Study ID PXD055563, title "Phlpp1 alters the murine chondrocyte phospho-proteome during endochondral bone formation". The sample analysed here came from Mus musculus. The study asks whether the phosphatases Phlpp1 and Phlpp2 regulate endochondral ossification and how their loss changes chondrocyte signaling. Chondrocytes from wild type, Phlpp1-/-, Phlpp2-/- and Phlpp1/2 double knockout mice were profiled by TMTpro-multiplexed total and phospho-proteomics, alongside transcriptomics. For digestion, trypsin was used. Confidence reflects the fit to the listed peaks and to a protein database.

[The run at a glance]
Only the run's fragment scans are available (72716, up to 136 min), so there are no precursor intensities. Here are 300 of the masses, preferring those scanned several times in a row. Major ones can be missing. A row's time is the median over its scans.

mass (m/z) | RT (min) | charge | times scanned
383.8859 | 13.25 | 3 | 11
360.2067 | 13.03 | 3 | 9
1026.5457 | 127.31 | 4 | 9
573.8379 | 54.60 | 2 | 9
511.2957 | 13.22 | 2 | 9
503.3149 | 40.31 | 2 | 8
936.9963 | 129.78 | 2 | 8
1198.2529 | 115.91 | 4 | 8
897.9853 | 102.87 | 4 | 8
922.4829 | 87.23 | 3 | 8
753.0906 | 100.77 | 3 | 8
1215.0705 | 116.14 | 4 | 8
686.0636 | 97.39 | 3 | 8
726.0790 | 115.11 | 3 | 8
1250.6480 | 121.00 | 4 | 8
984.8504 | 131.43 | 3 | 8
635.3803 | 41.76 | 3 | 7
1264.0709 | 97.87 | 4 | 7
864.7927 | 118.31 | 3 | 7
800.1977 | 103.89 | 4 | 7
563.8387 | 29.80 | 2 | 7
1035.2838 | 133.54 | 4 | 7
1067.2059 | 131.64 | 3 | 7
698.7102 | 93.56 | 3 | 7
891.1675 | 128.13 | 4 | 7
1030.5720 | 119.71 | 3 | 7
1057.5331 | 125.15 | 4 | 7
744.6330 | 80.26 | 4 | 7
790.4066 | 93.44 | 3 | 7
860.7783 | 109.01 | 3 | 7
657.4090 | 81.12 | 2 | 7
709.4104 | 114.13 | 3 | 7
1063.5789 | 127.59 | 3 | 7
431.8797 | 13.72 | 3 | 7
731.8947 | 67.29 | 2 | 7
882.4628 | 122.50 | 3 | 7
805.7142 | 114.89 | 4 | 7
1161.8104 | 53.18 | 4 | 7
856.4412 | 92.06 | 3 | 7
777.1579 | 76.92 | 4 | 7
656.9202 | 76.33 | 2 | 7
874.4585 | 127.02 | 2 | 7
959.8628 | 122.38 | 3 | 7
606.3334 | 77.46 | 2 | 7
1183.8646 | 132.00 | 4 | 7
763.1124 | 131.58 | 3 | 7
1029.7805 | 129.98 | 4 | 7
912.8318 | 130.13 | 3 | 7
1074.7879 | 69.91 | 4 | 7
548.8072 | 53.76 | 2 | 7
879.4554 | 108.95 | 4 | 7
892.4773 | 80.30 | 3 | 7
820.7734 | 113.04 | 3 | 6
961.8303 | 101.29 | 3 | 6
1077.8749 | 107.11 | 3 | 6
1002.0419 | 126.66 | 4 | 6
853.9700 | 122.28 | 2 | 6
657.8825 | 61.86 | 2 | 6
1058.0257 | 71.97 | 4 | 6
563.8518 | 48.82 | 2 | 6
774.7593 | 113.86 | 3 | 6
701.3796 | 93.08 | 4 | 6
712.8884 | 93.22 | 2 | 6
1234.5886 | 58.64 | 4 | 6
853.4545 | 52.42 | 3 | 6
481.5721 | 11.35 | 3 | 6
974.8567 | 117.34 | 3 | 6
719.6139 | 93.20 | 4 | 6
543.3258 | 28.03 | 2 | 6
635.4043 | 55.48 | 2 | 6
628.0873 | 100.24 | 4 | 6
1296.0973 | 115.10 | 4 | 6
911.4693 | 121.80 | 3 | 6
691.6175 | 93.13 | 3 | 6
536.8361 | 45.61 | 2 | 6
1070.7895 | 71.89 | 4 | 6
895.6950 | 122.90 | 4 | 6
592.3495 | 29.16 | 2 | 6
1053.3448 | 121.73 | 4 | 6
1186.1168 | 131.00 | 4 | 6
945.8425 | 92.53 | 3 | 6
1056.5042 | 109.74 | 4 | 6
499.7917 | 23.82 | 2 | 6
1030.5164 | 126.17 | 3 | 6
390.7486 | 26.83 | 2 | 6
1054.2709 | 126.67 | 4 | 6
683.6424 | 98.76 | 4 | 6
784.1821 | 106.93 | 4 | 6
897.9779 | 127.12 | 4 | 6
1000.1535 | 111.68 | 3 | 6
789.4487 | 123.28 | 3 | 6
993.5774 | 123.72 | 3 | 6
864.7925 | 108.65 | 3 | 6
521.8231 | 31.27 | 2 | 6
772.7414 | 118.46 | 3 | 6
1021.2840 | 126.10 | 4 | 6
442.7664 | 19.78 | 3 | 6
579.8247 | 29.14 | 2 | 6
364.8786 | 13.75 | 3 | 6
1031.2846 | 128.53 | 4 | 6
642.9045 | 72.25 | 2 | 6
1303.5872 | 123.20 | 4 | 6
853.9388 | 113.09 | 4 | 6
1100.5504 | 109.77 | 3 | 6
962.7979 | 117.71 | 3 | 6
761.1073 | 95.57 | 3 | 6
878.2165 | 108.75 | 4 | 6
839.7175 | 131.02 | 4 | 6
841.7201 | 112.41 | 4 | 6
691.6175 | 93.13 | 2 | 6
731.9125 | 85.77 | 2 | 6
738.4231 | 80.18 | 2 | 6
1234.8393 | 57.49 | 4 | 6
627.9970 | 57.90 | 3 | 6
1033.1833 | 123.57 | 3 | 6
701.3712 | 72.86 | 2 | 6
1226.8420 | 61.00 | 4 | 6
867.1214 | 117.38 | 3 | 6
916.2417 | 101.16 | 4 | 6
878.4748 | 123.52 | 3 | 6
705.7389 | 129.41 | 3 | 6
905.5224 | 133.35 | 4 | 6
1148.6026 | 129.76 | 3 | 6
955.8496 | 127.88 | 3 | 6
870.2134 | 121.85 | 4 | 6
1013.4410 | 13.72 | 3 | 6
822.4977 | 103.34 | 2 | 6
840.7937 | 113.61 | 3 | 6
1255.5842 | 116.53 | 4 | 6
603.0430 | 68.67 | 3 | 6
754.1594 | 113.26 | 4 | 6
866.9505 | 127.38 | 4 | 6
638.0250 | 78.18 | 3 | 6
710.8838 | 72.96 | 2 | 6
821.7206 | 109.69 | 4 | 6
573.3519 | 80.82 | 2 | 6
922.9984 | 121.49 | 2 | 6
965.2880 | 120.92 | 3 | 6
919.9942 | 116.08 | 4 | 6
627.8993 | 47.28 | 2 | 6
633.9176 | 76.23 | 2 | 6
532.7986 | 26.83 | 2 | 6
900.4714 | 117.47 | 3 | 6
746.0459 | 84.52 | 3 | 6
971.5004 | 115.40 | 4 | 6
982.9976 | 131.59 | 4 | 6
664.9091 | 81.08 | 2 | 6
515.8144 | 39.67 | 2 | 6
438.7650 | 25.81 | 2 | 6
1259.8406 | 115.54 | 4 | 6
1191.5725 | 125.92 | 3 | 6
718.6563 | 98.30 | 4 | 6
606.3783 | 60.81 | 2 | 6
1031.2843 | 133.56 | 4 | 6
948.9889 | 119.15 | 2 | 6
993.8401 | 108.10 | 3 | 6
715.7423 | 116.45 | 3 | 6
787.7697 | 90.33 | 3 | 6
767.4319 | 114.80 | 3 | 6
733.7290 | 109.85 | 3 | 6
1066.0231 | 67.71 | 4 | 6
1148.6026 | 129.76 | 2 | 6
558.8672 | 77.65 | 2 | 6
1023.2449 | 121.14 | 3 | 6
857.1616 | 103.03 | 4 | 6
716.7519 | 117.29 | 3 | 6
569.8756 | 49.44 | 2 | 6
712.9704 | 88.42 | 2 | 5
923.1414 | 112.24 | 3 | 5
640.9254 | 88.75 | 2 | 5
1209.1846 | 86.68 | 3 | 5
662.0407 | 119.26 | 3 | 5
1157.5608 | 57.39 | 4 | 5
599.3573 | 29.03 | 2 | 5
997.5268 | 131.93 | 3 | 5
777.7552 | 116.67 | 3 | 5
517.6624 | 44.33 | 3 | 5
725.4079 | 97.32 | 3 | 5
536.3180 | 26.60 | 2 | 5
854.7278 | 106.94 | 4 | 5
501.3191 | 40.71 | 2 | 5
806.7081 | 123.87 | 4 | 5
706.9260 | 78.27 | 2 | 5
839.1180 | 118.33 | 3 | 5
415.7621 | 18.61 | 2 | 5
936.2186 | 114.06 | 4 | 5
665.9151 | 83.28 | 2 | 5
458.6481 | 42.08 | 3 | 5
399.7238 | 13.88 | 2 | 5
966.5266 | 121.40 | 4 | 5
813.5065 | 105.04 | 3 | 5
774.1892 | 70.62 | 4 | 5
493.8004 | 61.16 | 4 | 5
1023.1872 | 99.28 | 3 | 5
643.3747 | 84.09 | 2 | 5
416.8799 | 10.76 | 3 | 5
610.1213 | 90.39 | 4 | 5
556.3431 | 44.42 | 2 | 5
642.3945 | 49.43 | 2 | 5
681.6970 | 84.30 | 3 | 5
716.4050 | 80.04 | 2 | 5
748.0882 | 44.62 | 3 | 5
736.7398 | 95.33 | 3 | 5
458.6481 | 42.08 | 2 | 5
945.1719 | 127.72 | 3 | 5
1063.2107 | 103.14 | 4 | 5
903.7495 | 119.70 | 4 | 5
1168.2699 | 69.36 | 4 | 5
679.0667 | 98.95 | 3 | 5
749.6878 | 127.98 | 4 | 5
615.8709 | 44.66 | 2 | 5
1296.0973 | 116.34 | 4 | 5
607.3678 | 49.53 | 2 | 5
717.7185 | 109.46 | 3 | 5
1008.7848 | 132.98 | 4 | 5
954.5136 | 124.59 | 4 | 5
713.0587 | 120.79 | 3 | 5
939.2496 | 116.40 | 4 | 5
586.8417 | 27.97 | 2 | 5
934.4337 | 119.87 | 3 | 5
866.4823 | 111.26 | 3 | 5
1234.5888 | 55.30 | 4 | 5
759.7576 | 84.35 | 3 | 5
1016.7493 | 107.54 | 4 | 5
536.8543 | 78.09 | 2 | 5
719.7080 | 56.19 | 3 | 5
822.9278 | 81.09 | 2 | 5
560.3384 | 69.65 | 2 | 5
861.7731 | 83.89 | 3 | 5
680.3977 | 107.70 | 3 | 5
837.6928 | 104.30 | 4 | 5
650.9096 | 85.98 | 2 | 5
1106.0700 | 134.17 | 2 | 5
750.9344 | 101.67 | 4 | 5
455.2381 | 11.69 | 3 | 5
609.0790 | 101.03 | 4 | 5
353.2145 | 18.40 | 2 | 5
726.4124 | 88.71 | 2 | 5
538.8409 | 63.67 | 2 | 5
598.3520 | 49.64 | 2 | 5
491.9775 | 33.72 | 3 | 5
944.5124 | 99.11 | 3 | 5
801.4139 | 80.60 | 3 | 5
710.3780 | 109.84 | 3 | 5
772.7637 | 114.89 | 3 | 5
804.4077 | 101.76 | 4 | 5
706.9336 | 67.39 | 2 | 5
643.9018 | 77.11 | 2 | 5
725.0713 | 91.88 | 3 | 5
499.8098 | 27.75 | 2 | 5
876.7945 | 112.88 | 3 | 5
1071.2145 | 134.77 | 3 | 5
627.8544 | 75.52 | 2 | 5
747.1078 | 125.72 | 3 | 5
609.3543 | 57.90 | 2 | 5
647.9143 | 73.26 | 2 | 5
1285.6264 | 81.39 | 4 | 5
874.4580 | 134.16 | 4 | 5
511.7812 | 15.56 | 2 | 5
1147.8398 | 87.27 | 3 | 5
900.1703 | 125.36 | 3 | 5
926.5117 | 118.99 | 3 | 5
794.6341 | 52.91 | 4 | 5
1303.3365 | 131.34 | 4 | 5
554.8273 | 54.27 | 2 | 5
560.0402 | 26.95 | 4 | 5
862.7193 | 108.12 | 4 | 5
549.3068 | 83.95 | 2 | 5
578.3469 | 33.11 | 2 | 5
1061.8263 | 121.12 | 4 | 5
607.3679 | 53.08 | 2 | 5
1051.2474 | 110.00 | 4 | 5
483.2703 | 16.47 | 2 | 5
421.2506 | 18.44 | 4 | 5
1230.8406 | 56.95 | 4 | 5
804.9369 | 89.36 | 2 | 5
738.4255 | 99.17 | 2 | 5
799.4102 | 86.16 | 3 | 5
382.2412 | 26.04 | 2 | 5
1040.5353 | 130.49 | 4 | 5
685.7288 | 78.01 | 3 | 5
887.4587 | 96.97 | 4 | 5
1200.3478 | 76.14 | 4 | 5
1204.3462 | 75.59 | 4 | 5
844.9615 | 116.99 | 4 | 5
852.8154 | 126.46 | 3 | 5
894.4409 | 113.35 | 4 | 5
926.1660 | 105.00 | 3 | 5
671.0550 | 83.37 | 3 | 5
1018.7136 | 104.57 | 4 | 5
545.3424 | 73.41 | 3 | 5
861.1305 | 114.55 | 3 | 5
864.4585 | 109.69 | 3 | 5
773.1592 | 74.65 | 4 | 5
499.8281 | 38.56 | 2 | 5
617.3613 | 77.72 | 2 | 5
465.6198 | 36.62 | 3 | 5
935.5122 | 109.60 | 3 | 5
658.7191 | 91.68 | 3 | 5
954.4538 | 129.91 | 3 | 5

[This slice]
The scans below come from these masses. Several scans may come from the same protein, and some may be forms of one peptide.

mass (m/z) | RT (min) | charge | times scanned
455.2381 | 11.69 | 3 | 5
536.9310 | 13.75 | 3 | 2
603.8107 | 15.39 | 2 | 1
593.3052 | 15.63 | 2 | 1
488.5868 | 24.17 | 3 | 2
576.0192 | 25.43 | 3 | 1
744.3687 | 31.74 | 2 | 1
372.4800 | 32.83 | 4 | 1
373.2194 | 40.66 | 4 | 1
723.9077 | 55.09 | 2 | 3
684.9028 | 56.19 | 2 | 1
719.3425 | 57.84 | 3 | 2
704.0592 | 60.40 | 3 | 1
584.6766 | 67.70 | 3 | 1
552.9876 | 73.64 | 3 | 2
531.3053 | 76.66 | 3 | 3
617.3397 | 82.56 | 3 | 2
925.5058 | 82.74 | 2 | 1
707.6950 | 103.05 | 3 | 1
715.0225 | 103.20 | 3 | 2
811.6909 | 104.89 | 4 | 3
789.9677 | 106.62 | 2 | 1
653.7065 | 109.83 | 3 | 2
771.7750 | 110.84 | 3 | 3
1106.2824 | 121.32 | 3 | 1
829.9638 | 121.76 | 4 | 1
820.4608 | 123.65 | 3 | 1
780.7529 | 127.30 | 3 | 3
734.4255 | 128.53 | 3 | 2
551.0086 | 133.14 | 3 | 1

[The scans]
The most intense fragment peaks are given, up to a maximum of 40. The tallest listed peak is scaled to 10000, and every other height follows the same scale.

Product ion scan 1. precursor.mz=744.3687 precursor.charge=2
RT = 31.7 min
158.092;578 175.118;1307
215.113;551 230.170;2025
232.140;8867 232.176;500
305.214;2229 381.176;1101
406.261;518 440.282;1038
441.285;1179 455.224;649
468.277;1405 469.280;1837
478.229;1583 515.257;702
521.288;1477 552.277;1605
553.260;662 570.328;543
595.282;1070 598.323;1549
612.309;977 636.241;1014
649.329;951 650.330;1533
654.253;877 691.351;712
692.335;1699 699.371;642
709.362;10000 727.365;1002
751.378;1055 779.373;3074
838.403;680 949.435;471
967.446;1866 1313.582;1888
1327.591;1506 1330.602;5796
Sequence: (+304.21)-TDEEPPPADGR
Reliability: 99%
Other contenders: none
Matched peaks:
709.362  y7
232.140  y2
779.373  b4
305.214  intact tag
967.446  y9
692.335  y7-NH3
478.229  int(PPPAD)
650.330  b3
521.288  b2
175.118  y1
381.176  int(PPAD)
595.282  y6-NH3
751.378  a4
612.309  y6
691.351  y7-H2O
515.257  y5
838.403  y8
158.092  y1-NH3
215.113  y2-NH3
406.261  b1
949.435  y9-H2O

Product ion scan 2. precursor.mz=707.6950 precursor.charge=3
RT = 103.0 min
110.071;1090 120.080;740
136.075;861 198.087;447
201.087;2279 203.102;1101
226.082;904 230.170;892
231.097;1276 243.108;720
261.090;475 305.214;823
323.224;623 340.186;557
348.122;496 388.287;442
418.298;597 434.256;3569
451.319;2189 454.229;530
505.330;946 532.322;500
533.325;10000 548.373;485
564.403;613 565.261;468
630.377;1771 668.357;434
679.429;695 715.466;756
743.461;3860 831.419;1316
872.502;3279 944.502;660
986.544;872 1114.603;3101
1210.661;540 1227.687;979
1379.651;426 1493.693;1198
Sequence: (+304.21)-EVPLENQLQSMEVTEA
Reliability: 99%
Other contenders: none
Matched peaks:
533.325  b2
743.461  b4
434.256  b1
872.502  b5
1114.603  b7
201.087  y2-H2O
630.377  b3
231.097  int(TE)
203.102  int(TE-CO)
1227.687  b8
505.330  a2
986.544  b6
305.214  intact tag
715.466  a4
243.108  int(NQ)
340.186  int(PLE)
1210.661  b8-NH3
454.229  int(PLEN)
348.122  int(SME)
261.090  int(ME)
Further peaks fit a co-eluting peptide: (+304.21)-DTFYIFNHVDIK(+304.21) (3+, m/z 707.39): y1 451.319, y2 564.403, b3 668.357, y3 679.429, b4 831.419, b5 944.502

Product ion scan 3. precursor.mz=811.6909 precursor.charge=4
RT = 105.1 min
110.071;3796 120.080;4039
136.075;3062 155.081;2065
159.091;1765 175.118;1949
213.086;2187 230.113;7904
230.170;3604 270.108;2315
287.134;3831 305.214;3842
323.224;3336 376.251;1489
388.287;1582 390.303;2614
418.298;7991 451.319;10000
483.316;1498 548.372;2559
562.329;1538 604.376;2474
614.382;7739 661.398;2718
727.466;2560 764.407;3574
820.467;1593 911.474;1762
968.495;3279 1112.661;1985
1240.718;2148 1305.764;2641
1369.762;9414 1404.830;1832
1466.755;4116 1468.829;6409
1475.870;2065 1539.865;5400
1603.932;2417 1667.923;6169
Sequence: (+304.21)-K(+304.21)EVM(+15.99)QEVAQLSQFDEELYK(+304.21) selected as M+1
Reliability: 98%
Other contenders: none
Matched peaks:
451.319  y1
1369.762  b6
614.382  y2
1468.829  b7
1667.923  b9
1539.865  b8
120.080  imm. F
305.214  intact tag
136.075  imm. Y
1305.764  b6-CH4SO
727.466  y3
1603.932  b9-CH4SO
1240.718  b5
1475.870  b8-CH4SO
1112.661  b4
1404.830  b7-CH4SO
483.316  b3²⁺

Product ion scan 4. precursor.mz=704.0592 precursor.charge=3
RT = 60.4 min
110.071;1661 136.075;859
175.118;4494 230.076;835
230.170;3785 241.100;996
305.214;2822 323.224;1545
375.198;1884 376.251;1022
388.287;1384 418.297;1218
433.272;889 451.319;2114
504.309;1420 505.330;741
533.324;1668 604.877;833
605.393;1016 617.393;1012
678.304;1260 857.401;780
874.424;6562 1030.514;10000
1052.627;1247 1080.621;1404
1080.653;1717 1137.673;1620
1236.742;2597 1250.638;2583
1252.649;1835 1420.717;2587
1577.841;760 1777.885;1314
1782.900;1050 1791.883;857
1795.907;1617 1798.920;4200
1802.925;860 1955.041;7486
Sequence: (+304.21)-LDK(+304.21)DGVPVSSEAER
Reliability: 99%
Other contenders: none
Matched peaks:
1030.514  y10
874.424  y8
175.118  y1
305.214  intact tag
1236.742  b6
375.198  y3
1080.653  b4
533.324  b2
1137.673  b5
678.304  y6
418.297  b1
857.401  y8-NH3
1577.841  y12
505.330  a2

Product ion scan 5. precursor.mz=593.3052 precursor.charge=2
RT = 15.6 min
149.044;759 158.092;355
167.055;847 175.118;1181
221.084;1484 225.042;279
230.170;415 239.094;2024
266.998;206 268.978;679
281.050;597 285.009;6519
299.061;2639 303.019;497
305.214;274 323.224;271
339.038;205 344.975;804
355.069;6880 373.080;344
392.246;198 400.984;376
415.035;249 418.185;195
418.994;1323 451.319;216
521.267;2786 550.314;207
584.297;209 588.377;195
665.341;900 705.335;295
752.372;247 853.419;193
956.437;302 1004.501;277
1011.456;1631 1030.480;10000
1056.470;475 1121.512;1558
Sequence: (+304.21)-SSADSTSAR
Reliability: 85%
Other contenders: none
Matched peaks:
521.267  y5
175.118  y1
665.341  b4
158.092  y1-NH3
305.214  intact tag
752.372  b5
584.297  parent-H2O²⁺
550.314  b3
392.246  b1
853.419  b6

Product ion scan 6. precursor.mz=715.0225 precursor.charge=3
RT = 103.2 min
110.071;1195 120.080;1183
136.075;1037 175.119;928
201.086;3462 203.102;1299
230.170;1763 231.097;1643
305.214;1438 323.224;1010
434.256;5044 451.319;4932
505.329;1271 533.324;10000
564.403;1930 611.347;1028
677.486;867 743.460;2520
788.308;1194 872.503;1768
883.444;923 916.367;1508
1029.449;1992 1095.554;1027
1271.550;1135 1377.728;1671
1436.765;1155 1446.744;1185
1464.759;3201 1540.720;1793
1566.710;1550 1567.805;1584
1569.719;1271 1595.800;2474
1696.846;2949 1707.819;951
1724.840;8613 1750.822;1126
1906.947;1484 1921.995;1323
Sequence: unidentified

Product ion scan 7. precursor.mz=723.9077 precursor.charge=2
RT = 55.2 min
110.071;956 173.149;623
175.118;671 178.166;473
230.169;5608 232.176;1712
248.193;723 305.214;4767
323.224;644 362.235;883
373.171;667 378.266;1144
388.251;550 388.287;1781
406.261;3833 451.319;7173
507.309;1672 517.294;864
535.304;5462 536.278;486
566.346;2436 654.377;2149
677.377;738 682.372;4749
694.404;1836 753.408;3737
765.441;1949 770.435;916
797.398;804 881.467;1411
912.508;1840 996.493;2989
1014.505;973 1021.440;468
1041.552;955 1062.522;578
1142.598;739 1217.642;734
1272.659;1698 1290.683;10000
Sequence: (+304.21)-TEFAQDK(+304.21)
Reliability: 99%
Other contenders: none
Matched peaks:
451.319  y1
535.304  b2
305.214  intact tag
682.372  b3
406.261  b1
753.408  b4
996.493  b6
566.346  y2
654.377  a3
765.441  y4
912.508  y5
694.404  y3
507.309  a2
881.467  b5
378.266  a1
1041.552  y6
517.294  b2-H2O
677.377  y3-NH3

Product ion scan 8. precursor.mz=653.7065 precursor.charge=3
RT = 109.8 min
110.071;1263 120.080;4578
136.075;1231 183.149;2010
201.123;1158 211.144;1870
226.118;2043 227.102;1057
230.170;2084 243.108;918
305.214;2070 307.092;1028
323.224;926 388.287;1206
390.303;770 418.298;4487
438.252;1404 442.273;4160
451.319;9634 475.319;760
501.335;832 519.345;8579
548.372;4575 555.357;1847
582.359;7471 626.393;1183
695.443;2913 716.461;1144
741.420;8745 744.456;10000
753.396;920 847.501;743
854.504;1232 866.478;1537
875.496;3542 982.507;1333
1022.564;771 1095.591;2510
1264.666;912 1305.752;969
Sequence: (+304.21)-LTPQMFNQLMK(+304.21)
Reliability: 99%
Other contenders: none
Matched peaks:
744.456  b4
451.319  y1
519.345  b2
582.359  y2
120.080  imm. F
418.298  b1
875.496  b5
695.443  y3
305.214  intact tag
226.118  int(PQ)
716.461  a4
243.108  int(NQ)
1264.666  b8
501.335  b2-H2O
1022.564  b6
390.303  a1
847.501  a5

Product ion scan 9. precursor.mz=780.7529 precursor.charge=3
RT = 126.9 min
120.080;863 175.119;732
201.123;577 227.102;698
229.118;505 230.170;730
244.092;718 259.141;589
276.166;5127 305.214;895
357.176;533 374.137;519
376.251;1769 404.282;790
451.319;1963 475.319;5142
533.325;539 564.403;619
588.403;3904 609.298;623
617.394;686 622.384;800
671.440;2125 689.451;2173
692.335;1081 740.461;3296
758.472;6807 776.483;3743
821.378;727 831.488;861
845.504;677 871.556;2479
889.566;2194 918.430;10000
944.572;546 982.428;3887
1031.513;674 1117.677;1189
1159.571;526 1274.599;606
Sequence: (+304.21)-AVITSLLDQIPEM(+15.99)FADTR
Reliability: 99%
Other contenders: none
Matched peaks:
918.430  y8-CH4SO
758.472  b5-H2O
475.319  b2
276.166  y2
588.403  b3
982.428  y8
776.483  b5
871.556  b6-H2O
889.566  b6
689.451  b4
671.440  b4-H2O
376.251  b1
1117.677  b8
692.335  y6-CH4SO
305.214  intact tag
120.080  imm. F
175.119  y1
821.378  y7-CH4SO
244.092  int(DQ)
227.102  int(PE)
1031.513  y9-CH4SO
609.298  y5
1274.599  y11-CH4SO
259.141  y2-NH3
201.123  int(SL)
357.176  int(LDQ)
1159.571  y10-CH4SO
374.137  int(PEM(+15.99))
229.118  int(LD)

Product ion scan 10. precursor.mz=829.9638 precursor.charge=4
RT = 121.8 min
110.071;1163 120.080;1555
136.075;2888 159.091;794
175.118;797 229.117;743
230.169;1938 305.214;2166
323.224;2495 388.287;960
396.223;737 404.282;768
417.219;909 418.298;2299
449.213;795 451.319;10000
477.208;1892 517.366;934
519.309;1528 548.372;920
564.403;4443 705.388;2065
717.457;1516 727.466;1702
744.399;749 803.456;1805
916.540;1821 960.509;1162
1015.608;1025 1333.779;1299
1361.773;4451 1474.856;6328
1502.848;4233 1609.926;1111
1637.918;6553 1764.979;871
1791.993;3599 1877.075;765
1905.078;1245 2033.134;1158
Sequence: (+304.21)-Q(-17.03)VEHPLLSGLLYPGLQALDEEYLK(+304.21)
Reliability: 30%
Other contenders: none
Matched peaks:
451.319  y1
1637.918  b12
1474.856  b11
1361.773  b10
564.403  y2
1791.993  b14
136.075  imm. Y
305.214  intact tag
727.466  y3
1333.779  a10
1905.078  b15
110.071  imm. H
2033.134  b16
1609.926  a12
1877.075  a15
229.117  int(VE)
396.223  int(PGLQ)

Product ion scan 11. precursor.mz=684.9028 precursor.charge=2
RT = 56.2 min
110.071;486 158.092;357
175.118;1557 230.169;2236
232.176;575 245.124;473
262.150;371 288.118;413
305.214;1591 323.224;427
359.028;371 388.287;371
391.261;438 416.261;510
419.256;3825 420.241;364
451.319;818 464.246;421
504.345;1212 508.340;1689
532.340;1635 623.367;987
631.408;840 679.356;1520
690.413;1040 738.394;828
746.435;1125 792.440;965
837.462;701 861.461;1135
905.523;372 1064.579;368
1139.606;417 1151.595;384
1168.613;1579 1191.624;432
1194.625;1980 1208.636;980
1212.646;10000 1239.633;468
Sequence: (+304.21)-NIVDDGK(+304.21)
Reliability: 99%
Other contenders: none
Matched peaks:
419.256  b1
508.340  y2
532.340  b2
305.214  intact tag
504.345  a2
861.461  b5
746.435  b4
623.367  y3
631.408  b3
738.394  y4
451.319  y1
837.462  y5
391.261  a1
Further peaks fit a co-eluting peptide: (+304.21)-STGELLTTSR (2+, m/z 684.89): y1 175.118, y2 262.150, y4 464.246, b4 679.356, y6 690.413, b5 792.440, b6 905.523

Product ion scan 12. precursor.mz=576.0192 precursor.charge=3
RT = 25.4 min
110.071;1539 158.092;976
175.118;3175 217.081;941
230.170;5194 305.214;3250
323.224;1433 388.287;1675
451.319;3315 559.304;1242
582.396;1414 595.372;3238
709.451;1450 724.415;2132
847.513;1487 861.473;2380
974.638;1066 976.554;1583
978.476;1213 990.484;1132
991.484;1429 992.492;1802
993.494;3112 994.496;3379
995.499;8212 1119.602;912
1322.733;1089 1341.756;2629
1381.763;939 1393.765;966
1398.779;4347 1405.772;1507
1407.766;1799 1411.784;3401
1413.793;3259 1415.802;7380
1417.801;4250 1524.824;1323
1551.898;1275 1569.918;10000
Sequence: (+304.21)-K(+304.21)QHEGSK(+304.21)
Reliability: 90%
Other contenders: none
Matched peaks:
451.319  y1
305.214  intact tag
595.372  y3
861.473  y5
724.415  y4
110.071  imm. H
974.638  a3

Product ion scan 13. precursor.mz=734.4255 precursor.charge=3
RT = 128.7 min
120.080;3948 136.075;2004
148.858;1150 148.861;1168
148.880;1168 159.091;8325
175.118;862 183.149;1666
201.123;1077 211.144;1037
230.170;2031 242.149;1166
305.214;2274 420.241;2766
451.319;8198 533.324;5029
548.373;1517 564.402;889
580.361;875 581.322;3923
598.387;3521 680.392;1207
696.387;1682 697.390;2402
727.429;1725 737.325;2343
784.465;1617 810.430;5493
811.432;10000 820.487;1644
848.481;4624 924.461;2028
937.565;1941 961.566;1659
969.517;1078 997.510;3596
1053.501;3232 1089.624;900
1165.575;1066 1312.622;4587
Sequence: (+304.21)-FEPGILQLSQWFK(+304.21)
Reliability: 99%
Other contenders: none
Matched peaks:
159.091  imm. W
451.319  y1
848.481  b5
120.080  imm. F
581.322  b2
598.387  y2
305.214  intact tag
961.566  b6
820.487  a5
784.465  y3
1089.624  b7

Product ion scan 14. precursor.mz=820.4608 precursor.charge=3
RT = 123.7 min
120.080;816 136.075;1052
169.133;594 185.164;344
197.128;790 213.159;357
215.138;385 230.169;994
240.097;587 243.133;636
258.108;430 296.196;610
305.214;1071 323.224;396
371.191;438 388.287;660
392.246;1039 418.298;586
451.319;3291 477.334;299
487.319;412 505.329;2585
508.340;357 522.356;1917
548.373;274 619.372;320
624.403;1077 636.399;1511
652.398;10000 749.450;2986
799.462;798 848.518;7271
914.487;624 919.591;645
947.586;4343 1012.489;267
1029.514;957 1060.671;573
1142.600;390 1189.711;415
Sequence: (+304.21)-SLFPVVLEQLDDYNAK(+304.21)
Reliability: 99%
Other contenders: none
Matched peaks:
652.398  b3
848.518  b5
947.586  b6
451.319  y1
749.450  b4
505.329  b2
522.356  y2
636.399  y3
624.403  a3
305.214  intact tag
136.075  imm. Y
392.246  b1
1029.514  y6
120.080  imm. F
799.462  y4
197.128  int(PV)
919.591  a6
243.133  int(LE)
914.487  y5
296.196  int(PVV)
169.133  int(PV-CO)
240.097  int(EQ-H2O)
1060.671  b7
371.191  int(LEQ)
258.108  int(EQ)
1189.711  b8
487.319  b2-H2O
1142.600  y7
215.138  int(LE-CO)
213.159  int(VL)
185.164  int(VL-CO)
619.372  y3-NH3
477.334  a2
1012.489  y6-NH3

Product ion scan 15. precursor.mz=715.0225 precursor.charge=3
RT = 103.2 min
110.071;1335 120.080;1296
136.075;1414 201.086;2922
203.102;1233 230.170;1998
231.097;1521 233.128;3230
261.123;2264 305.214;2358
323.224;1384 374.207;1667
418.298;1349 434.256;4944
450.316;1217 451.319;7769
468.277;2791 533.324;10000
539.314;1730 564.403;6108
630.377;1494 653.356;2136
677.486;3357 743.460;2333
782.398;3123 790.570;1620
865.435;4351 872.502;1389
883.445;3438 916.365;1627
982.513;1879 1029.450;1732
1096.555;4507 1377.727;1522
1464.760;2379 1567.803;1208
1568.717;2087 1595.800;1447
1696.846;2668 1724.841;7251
Sequence: unassigned

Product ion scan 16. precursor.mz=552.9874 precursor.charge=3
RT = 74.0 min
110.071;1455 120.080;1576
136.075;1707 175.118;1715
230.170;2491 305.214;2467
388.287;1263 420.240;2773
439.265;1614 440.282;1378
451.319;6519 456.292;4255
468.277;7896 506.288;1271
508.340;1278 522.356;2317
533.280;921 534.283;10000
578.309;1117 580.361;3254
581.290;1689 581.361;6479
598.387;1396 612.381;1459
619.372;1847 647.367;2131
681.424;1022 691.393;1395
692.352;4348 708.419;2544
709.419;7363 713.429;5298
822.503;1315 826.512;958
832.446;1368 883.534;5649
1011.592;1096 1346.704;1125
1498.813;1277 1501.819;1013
Sequence: (+304.21)-DSANLESLAK(+304.21) selected as M+1
Reliability: 99%
Other contenders: none
Matched peaks:
451.319  y1
692.352  b4
420.240  b1
305.214  intact tag
522.356  y2
578.309  b3

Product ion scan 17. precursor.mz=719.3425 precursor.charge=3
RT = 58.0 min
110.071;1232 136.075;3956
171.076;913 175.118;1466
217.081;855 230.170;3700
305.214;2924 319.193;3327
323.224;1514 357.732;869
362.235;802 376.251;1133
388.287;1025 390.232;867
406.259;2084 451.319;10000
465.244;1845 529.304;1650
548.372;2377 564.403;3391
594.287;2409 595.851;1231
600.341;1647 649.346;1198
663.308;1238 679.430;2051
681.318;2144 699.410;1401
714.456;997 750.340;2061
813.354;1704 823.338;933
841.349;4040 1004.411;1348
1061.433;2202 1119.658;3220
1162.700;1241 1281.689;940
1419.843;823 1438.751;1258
Sequence: (+304.21)-C(+57.02)ESC(+57.02)YGAESEDIK(+304.21)
Reliability: 99%
Other contenders: none
Matched peaks:
451.319  y1
841.349  b4
136.075  imm. Y
564.403  y2
305.214  intact tag
594.287  b2
1061.433  b6
681.318  b3
679.430  y3
465.244  b1
813.354  a4
1004.411  b5
663.308  b3-H2O
823.338  b4-H2O
217.081  int(ES)

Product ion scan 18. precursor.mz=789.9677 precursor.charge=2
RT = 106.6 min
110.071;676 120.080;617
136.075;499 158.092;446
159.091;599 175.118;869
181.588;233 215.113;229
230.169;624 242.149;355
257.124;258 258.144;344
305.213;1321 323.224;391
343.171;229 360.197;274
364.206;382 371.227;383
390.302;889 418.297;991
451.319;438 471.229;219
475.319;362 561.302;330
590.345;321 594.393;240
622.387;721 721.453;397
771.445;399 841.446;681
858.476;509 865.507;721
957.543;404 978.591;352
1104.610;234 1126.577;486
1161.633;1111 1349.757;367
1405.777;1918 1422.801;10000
Sequence: (+304.21)-LGFVSGLIQQGR
Reliability: 99%
Other contenders: none
Matched peaks:
305.213  intact tag
1161.633  y11
418.297  b1
390.302  a1
175.118  y1
865.507  b6
622.387  b3
841.446  y8-NH3
120.080  imm. F
858.476  y8
158.092  y1-NH3
957.543  y9
771.445  y7
721.453  b4
371.227  int(SGLI)
475.319  b2
978.591  b7
258.144  int(SGL)
360.197  y3
594.393  a3
1104.610  y10
215.113  y2-NH3
343.171  y3-NH3
471.229  y4-NH3

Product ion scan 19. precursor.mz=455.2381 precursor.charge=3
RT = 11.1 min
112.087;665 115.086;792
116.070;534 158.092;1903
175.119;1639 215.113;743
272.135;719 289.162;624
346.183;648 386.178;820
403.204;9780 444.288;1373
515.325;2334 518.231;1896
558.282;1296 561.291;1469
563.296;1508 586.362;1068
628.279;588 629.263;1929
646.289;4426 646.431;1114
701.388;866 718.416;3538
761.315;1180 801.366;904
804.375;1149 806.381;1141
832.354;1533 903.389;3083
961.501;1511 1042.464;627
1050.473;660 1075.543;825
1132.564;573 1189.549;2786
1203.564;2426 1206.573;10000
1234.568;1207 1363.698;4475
Sequence: (+304.21)-RAADQN(+0.98)GGGGR
Reliability: 99%
Other contenders: none
Matched peaks:
403.204  y5
1363.698  parent
646.289  y7
718.416  b4
903.389  y10
515.325  b2-NH3
629.263  y7-NH3
158.092  y1-NH3
518.231  y6
175.119  y1
832.354  y9
961.501  b6
761.315  y8
586.362  b3-NH3
701.388  b4-NH3
1075.543  b8
386.178  y5-NH3
215.113  y2-NH3
272.135  y3-NH3
112.087  imm. R-NH3
346.183  y4
289.162  y3
1132.564  b9

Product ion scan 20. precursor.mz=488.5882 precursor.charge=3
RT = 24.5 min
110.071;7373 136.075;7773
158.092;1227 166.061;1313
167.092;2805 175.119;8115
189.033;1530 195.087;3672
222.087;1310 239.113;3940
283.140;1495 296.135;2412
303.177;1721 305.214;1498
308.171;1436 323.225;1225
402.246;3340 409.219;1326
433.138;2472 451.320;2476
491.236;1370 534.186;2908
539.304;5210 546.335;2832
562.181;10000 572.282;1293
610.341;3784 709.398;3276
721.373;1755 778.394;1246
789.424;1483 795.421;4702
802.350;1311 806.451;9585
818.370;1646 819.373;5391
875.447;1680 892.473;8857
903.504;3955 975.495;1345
Sequence: THGLYPGQAHVQR
Reliability: 99%
Other contenders: none
Matched peaks:
892.473  y8
175.119  y1
136.075  imm. Y
110.071  imm. H
539.304  y4
795.421  y7
239.113  b2
610.341  y5
195.087  int(HG)
402.246  y3
167.092  int(HG-CO)
296.135  b3
721.373  y6-NH3
303.177  y2
875.447  y8-NH3
283.140  int(PGQ)
308.171  int(HGL)
491.236  int(PGQAH)
409.219  b4
572.282  b5
778.394  y7-NH3
158.092  y1-NH3

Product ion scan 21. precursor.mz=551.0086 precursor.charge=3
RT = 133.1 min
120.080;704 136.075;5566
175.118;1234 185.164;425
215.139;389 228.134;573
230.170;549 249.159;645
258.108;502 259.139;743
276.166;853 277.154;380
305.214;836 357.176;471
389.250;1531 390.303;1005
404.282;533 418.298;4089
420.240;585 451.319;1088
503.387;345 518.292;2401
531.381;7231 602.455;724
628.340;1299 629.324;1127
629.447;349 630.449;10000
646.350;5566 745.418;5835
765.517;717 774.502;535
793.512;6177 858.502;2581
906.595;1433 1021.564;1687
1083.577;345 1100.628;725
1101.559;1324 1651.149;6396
Sequence: (+304.21)-ILVYLVQEITR
Reliability: 99%
Other contenders: none
Matched peaks:
630.449  b3
531.381  b2
793.512  b4
745.418  y6
136.075  imm. Y
646.350  y5
418.298  b1
858.502  y7
518.292  y4
1021.564  y8
389.250  y3
906.595  b5
628.340  y5-H2O
175.118  y1
629.324  y5-NH3
390.303  a1
276.166  y2
305.214  intact tag
259.139  y2-NH3
602.455  a3
765.517  a4
249.159  int(YL-CO)
228.134  int(VQ)
258.108  int(QE)
357.176  int(VQE)
215.139  int(IT)
277.154  int(YL)
503.387  a2

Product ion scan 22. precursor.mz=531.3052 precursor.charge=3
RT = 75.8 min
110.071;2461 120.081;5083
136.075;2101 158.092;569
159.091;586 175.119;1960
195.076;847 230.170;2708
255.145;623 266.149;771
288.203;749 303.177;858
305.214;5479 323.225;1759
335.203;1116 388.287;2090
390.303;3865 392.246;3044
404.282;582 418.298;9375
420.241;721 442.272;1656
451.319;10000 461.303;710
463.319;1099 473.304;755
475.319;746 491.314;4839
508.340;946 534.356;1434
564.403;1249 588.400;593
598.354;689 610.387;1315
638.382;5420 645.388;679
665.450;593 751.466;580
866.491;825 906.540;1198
Sequence: (+304.21)-SVFLDQM(+15.99)K(+304.21)
Reliability: 99%
Other contenders: none
Matched peaks:
451.319  y1
305.214  intact tag
638.382  b3
120.081  imm. F
491.314  b2
392.246  b1
534.356  y2-CH4SO
610.387  a3
463.319  a2
866.491  b5
473.304  b2-H2O
598.354  y2
751.466  b4

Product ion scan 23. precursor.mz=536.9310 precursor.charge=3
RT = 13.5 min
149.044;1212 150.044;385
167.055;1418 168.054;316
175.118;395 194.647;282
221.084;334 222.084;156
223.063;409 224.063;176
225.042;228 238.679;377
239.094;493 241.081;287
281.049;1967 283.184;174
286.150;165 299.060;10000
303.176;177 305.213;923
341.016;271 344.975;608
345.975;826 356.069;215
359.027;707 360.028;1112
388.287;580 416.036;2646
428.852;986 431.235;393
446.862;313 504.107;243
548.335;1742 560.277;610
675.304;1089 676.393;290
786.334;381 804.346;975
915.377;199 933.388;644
Sequence: K(+304.21)DQEEDEQQR
Reliability: 95%
Other contenders: none
Matched peaks:
548.335  b2
675.304  y5
804.346  y6
305.213  intact tag
933.388  y7
560.277  y4
175.118  y1
431.235  y3
786.334  y6-H2O
676.393  b3
915.377  y7-H2O
303.176  y2
286.150  y2-NH3

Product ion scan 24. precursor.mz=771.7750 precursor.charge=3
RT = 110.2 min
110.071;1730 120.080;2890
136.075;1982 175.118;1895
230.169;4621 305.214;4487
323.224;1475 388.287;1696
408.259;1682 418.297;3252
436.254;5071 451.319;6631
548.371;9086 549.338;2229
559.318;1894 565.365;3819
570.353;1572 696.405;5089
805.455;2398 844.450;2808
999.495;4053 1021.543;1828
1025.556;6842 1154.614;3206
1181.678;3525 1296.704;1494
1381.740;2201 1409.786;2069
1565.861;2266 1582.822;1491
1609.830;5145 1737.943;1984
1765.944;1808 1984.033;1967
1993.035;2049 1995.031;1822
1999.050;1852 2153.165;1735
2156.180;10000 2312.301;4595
Sequence: (+304.21)-MIAGQVLDINLAAEPK(+304.21) with a sodium ion in place of a proton (+21.982 Da); the site is not settled
Reliability: 90%
Other contenders: none
Matched peaks:
548.371  y2
451.319  y1
436.254  b1
305.214  intact tag
1154.614  b8
805.455  b5
1565.861  b12
549.338  b2
1381.740  b10
1409.786  y10
1737.943  a14
1765.944  b14
408.259  a1
1296.704  y9

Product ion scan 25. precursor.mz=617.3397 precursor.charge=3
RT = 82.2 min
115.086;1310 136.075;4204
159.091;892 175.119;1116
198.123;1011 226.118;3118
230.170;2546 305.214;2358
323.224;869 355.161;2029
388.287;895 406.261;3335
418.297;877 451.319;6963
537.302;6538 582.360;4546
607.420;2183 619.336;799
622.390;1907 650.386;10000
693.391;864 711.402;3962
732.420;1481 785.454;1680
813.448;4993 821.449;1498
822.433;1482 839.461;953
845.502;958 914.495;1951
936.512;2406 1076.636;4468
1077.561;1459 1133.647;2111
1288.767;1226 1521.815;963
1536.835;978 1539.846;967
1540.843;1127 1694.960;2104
Sequence: (+304.21)-TMLYTPQEMK(+304.21)
Reliability: 99%
Other contenders: none
Matched peaks:
650.386  b3
451.319  y1
537.302  b2
813.448  b4
582.360  y2
136.075  imm. Y
711.402  y3
406.261  b1
226.118  int(PQ)
936.512  y5
305.214  intact tag
355.161  int(PQE)
914.495  b5
622.390  a3
785.454  a4
821.449  y4-H2O
822.433  y4-NH3
198.123  int(PQ-CO)
839.461  y4
693.391  y3-H2O

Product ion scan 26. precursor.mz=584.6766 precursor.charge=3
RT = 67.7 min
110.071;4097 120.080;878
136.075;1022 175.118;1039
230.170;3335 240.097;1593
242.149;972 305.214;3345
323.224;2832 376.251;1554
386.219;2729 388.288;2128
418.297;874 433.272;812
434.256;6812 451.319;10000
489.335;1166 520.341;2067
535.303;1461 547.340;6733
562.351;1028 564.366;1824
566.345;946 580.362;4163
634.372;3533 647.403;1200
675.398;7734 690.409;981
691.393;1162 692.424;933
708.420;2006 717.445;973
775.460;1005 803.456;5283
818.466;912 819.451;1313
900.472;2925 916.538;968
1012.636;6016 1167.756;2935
Sequence: (+304.21)-ELQQLQQEK(+304.21)
Reliability: 99%
Other contenders: none
Matched peaks:
451.319  y1
675.398  b3
434.256  b1
547.340  b2
803.456  b4
580.362  y2
305.214  intact tag
708.420  y3
819.451  y4-NH3
647.403  a3
691.393  y3-NH3
562.351  y2-H2O
775.460  a4
690.409  y3-H2O
242.149  int(LQ)
916.538  b5
818.466  y4-H2O

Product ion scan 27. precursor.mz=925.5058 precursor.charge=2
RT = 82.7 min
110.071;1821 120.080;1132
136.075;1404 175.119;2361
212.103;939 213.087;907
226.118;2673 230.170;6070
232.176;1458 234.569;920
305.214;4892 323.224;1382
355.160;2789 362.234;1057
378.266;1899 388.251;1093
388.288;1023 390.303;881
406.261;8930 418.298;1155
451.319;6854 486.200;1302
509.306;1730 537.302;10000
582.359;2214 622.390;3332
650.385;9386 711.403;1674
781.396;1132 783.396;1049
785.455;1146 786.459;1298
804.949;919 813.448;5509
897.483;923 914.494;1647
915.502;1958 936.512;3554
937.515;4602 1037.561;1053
Same neutral mass as scan 25, at another charge. Recurring here: scan 25's b2, b3, b4, b5, y1, y2, y3 and y5.
Sequence: (+304.21)-TMLYTPQEMK(+304.21)
Reliability: 99%
Other contenders: none
Matched peaks:
537.302  b2
650.385  b3
406.261  b1
451.319  y1
813.448  b4
305.214  intact tag
936.512  y5
622.390  a3
355.160  int(PQE)
226.118  int(PQ)
582.359  y2
378.266  a1
509.306  a2
711.403  y3
914.494  b5
136.075  imm. Y
486.200  int(PQEM)
785.455  a4
1037.561  y6

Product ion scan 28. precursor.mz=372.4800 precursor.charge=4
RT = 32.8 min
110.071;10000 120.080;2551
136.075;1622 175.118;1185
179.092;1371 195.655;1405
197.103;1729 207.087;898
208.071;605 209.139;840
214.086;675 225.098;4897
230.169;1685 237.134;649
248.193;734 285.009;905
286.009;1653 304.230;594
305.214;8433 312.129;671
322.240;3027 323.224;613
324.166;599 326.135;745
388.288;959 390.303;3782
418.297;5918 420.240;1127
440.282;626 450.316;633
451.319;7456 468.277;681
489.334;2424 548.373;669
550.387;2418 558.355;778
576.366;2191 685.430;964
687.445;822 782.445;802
Sequence: (+304.21)-IASHSHVK(+304.21)
Reliability: 99%
Other contenders: none
Matched peaks:
110.071  imm. H
305.214  intact tag
451.319  y1
418.297  b1
225.098  int(SH)
390.303  a1
489.334  b2
550.387  y2
576.366  b3
197.103  int(SH-CO)
207.087  int(SH-H2O)
209.139  int(HV-CO)
687.445  y3
782.445  b5-H2O
558.355  b3-H2O
312.129  int(SHS)
548.373  a3
237.134  int(HV)
324.166  int(SHV)

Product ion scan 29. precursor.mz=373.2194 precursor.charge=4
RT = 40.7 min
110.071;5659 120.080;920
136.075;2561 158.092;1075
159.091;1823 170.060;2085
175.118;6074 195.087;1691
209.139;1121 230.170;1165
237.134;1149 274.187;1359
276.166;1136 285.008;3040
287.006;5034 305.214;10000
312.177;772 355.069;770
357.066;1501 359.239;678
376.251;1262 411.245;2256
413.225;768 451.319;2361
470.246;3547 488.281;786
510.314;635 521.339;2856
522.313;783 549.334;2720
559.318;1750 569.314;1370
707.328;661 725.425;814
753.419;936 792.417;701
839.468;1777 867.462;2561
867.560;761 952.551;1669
Sequence: (+304.21)-YRENIVHVR
Reliability: 99%
Other contenders: none
Matched peaks:
305.214  intact tag
175.118  y1
110.071  imm. H
136.075  imm. Y
867.462  b4
411.245  y3
839.468  a4
274.187  y2
158.092  y1-NH3
753.419  b3
725.425  a3
510.314  y4

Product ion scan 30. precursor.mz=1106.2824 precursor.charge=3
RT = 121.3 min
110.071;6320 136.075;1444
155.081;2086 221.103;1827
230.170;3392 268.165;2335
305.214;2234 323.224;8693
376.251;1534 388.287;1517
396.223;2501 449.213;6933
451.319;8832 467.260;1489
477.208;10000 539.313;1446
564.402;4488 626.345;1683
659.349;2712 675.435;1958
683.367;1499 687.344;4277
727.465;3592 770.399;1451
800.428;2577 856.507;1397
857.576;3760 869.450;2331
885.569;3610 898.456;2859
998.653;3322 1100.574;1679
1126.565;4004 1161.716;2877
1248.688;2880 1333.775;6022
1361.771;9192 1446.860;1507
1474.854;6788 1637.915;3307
Sequence: (+304.21)-Q(-17.03)VEHPLLSGLLYPGLQALDEEYLK(+304.21)
Reliability: 35%
Other contenders: none
Matched peaks:
1361.771  b10
451.319  y1
1474.854  b11
110.071  imm. H
1333.775  a10
564.402  y2
727.465  y3
1637.915  b12
1248.688  b9
396.223  int(PGLQ)
268.165  int(PGL)
305.214  intact tag
626.345  b3-H2O
1100.574  y6
1446.860  a11
467.260  int(PGLQA)
136.075  imm. Y
856.507  y4

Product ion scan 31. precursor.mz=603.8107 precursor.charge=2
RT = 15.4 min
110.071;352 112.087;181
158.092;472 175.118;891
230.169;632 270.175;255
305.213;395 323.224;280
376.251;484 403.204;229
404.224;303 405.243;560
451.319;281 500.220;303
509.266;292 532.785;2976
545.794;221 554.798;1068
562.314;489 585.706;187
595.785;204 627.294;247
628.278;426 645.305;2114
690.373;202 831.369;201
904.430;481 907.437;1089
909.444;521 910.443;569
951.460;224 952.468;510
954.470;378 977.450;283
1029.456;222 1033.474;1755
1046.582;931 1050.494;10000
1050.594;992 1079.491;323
Sequence: (+304.21)-AADQNGGGGR
Reliability: 99%
Other contenders: none
Matched peaks:
645.305  y7
175.118  y1
562.314  b3
376.251  b1
158.092  y1-NH3
628.278  y7-NH3
305.213  intact tag
500.220  y6-NH3
403.204  y5
690.373  b4
831.369  y9
112.087  imm. R-NH3

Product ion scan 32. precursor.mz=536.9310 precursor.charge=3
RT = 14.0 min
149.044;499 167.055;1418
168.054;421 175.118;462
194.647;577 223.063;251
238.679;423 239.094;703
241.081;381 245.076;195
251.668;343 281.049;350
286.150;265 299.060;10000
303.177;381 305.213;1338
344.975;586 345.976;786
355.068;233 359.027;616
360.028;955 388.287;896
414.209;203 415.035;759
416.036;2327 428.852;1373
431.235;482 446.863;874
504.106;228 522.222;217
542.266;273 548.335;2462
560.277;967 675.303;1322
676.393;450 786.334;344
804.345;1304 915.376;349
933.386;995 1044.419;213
The same precursor as scan 23. Shared peaks include scan 23's b3, y1, y2, y3, y4, y5, y6 and y7.
Sequence: K(+304.21)DQEEDEQQR
Reliability: 85%
Other contenders: (+304.21)-KDQEEDEQQR, probability 10%
Localization is not certain.
Matched peaks (top candidate):
548.335  b2
305.213  intact tag
675.303  y5
804.345  y6
933.386  y7
560.277  y4
431.235  y3
175.118  y1
676.393  b3
303.177  y2
915.376  y7-H2O
786.334  y6-H2O
542.266  y4-H2O
286.150  y2-NH3
522.222  y8-H2O²⁺
1044.419  y8-NH3
414.209  y3-NH3

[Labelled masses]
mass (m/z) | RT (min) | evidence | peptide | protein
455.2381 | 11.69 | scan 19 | (+304.21)-RAADQN(+0.98)GGGGR | Derl1
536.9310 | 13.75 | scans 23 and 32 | K(+304.21)DQEEDEQQR | Rabep1
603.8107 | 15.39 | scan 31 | (+304.21)-AADQNGGGGR | Derl1
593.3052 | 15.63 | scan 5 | (+304.21)-SSADSTSAR | Apc
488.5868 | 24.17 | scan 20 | THGLYPGQAHVQR | Atp6v0a2
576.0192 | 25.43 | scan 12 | (+304.21)-K(+304.21)QHEGSK(+304.21) | Sars1
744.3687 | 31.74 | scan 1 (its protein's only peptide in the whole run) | (+304.21)-TDEEPPPADGR | Uncharacterized protein KIAA1143 homolog (Q8K039) (rests on one peptide)
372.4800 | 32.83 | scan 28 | (+304.21)-IASHSHVK(+304.21) | Ruvbl1
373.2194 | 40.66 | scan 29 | (+304.21)-YRENIVHVR | Rabep1
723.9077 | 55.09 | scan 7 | (+304.21)-TEFAQDK(+304.21) | Trmt6
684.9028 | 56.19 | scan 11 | (+304.21)-NIVDDGK(+304.21) | Trmt6
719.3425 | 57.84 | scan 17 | (+304.21)-C(+57.02)ESC(+57.02)YGAESEDIK(+304.21) | Ergic3
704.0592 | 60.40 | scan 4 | (+304.21)-LDK(+304.21)DGVPVSSEAER | Ergic3
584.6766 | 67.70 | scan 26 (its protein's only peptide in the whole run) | (+304.21)-ELQQLQQEK(+304.21) | Noa1 (rests on one peptide)
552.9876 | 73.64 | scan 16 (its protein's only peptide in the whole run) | (+304.21)-DSANLESLAK(+304.21) selected as M+1 | Dusp9 (rests on one peptide)
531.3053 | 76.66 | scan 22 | (+304.21)-SVFLDQM(+15.99)K(+304.21) | Bzw2
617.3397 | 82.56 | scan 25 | (+304.21)-TMLYTPQEMK(+304.21) | Ruvbl1
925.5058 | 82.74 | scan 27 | (+304.21)-TMLYTPQEMK(+304.21) | Ruvbl1
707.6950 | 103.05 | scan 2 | (+304.21)-EVPLENQLQSMEVTEA | Sars1
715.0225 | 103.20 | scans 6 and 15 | not assigned | -
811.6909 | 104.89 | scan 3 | (+304.21)-K(+304.21)EVM(+15.99)QEVAQLSQFDEELYK(+304.21) selected as M+1 | Sars1
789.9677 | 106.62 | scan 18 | (+304.21)-LGFVSGLIQQGR | Atp6v0a2
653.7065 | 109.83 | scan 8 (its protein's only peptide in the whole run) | (+304.21)-LTPQMFNQLMK(+304.21) | Eif4g3 (rests on one peptide)
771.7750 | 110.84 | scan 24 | (+304.21)-MIAGQVLDINLAAEPK(+304.21) + a sodium ion in place of a proton (+21.982 Da) (site open) | Hnrnpc
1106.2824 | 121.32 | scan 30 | (+304.21)-Q(-17.03)VEHPLLSGLLYPGLQALDEEYLK(+304.21) (only a guess) | Yars1, if the peptide is right
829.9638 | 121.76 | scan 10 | (+304.21)-Q(-17.03)VEHPLLSGLLYPGLQALDEEYLK(+304.21) (only a guess) | Yars1, if the peptide is right
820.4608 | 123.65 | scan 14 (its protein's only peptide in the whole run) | (+304.21)-SLFPVVLEQLDDYNAK(+304.21) | Lama4 (rests on one peptide)
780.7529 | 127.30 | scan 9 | (+304.21)-AVITSLLDQIPEM(+15.99)FADTR | Sec24c
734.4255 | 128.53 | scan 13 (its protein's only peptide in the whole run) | (+304.21)-FEPGILQLSQWFK(+304.21) | Ptgr2 (rests on one peptide)
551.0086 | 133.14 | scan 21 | (+304.21)-ILVYLVQEITR | Atp6v0a2

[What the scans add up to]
- Scans 2, 3 and 12: 3 peptides of Serine--tRNA ligase, cytoplasmic (Sars1, P26638). These scans cover residues 231-249, 486-492 and 497-512 of its 512 residues.
- Scans 4 and 17: 2 peptides of Endoplasmic reticulum-Golgi intermediate compartment protein 3 (Ergic3, Q9CQE7). These scans cover residues 108-121 and 142-154 of its 383 residues.
- Scans 7 and 11: 2 peptides of tRNA (adenine(58)-N(1))-methyltransferase non-catalytic subunit TRM6 (Trmt6, Q8CE96). These scans cover residues 97-103 and 140-146 of its 497 residues.
- Scans 18, 20 and 21: 3 peptides of V-type proton ATPase 116 kDa subunit a 2 (Atp6v0a2, P15920). These scans cover residues 64-74, 173-184 and 638-650 of its 856 residues.
- Scans 19 and 31: 2 peptides of Derlin-1 (Derl1, Q99J56). These scans cover residues 229-239 of its 251 residues.
- Scans 23, 29 and 32: 2 peptides of Rab GTPase-binding effector protein 1 (Rabep1, O35551). These scans cover residues 319-328 and 684-692 of its 862 residues.
- Scans 25, 27 and 28: 2 peptides of RuvB-like 1 (Ruvbl1, P60122). These scans cover residues 15-22 and 363-372 of its 456 residues.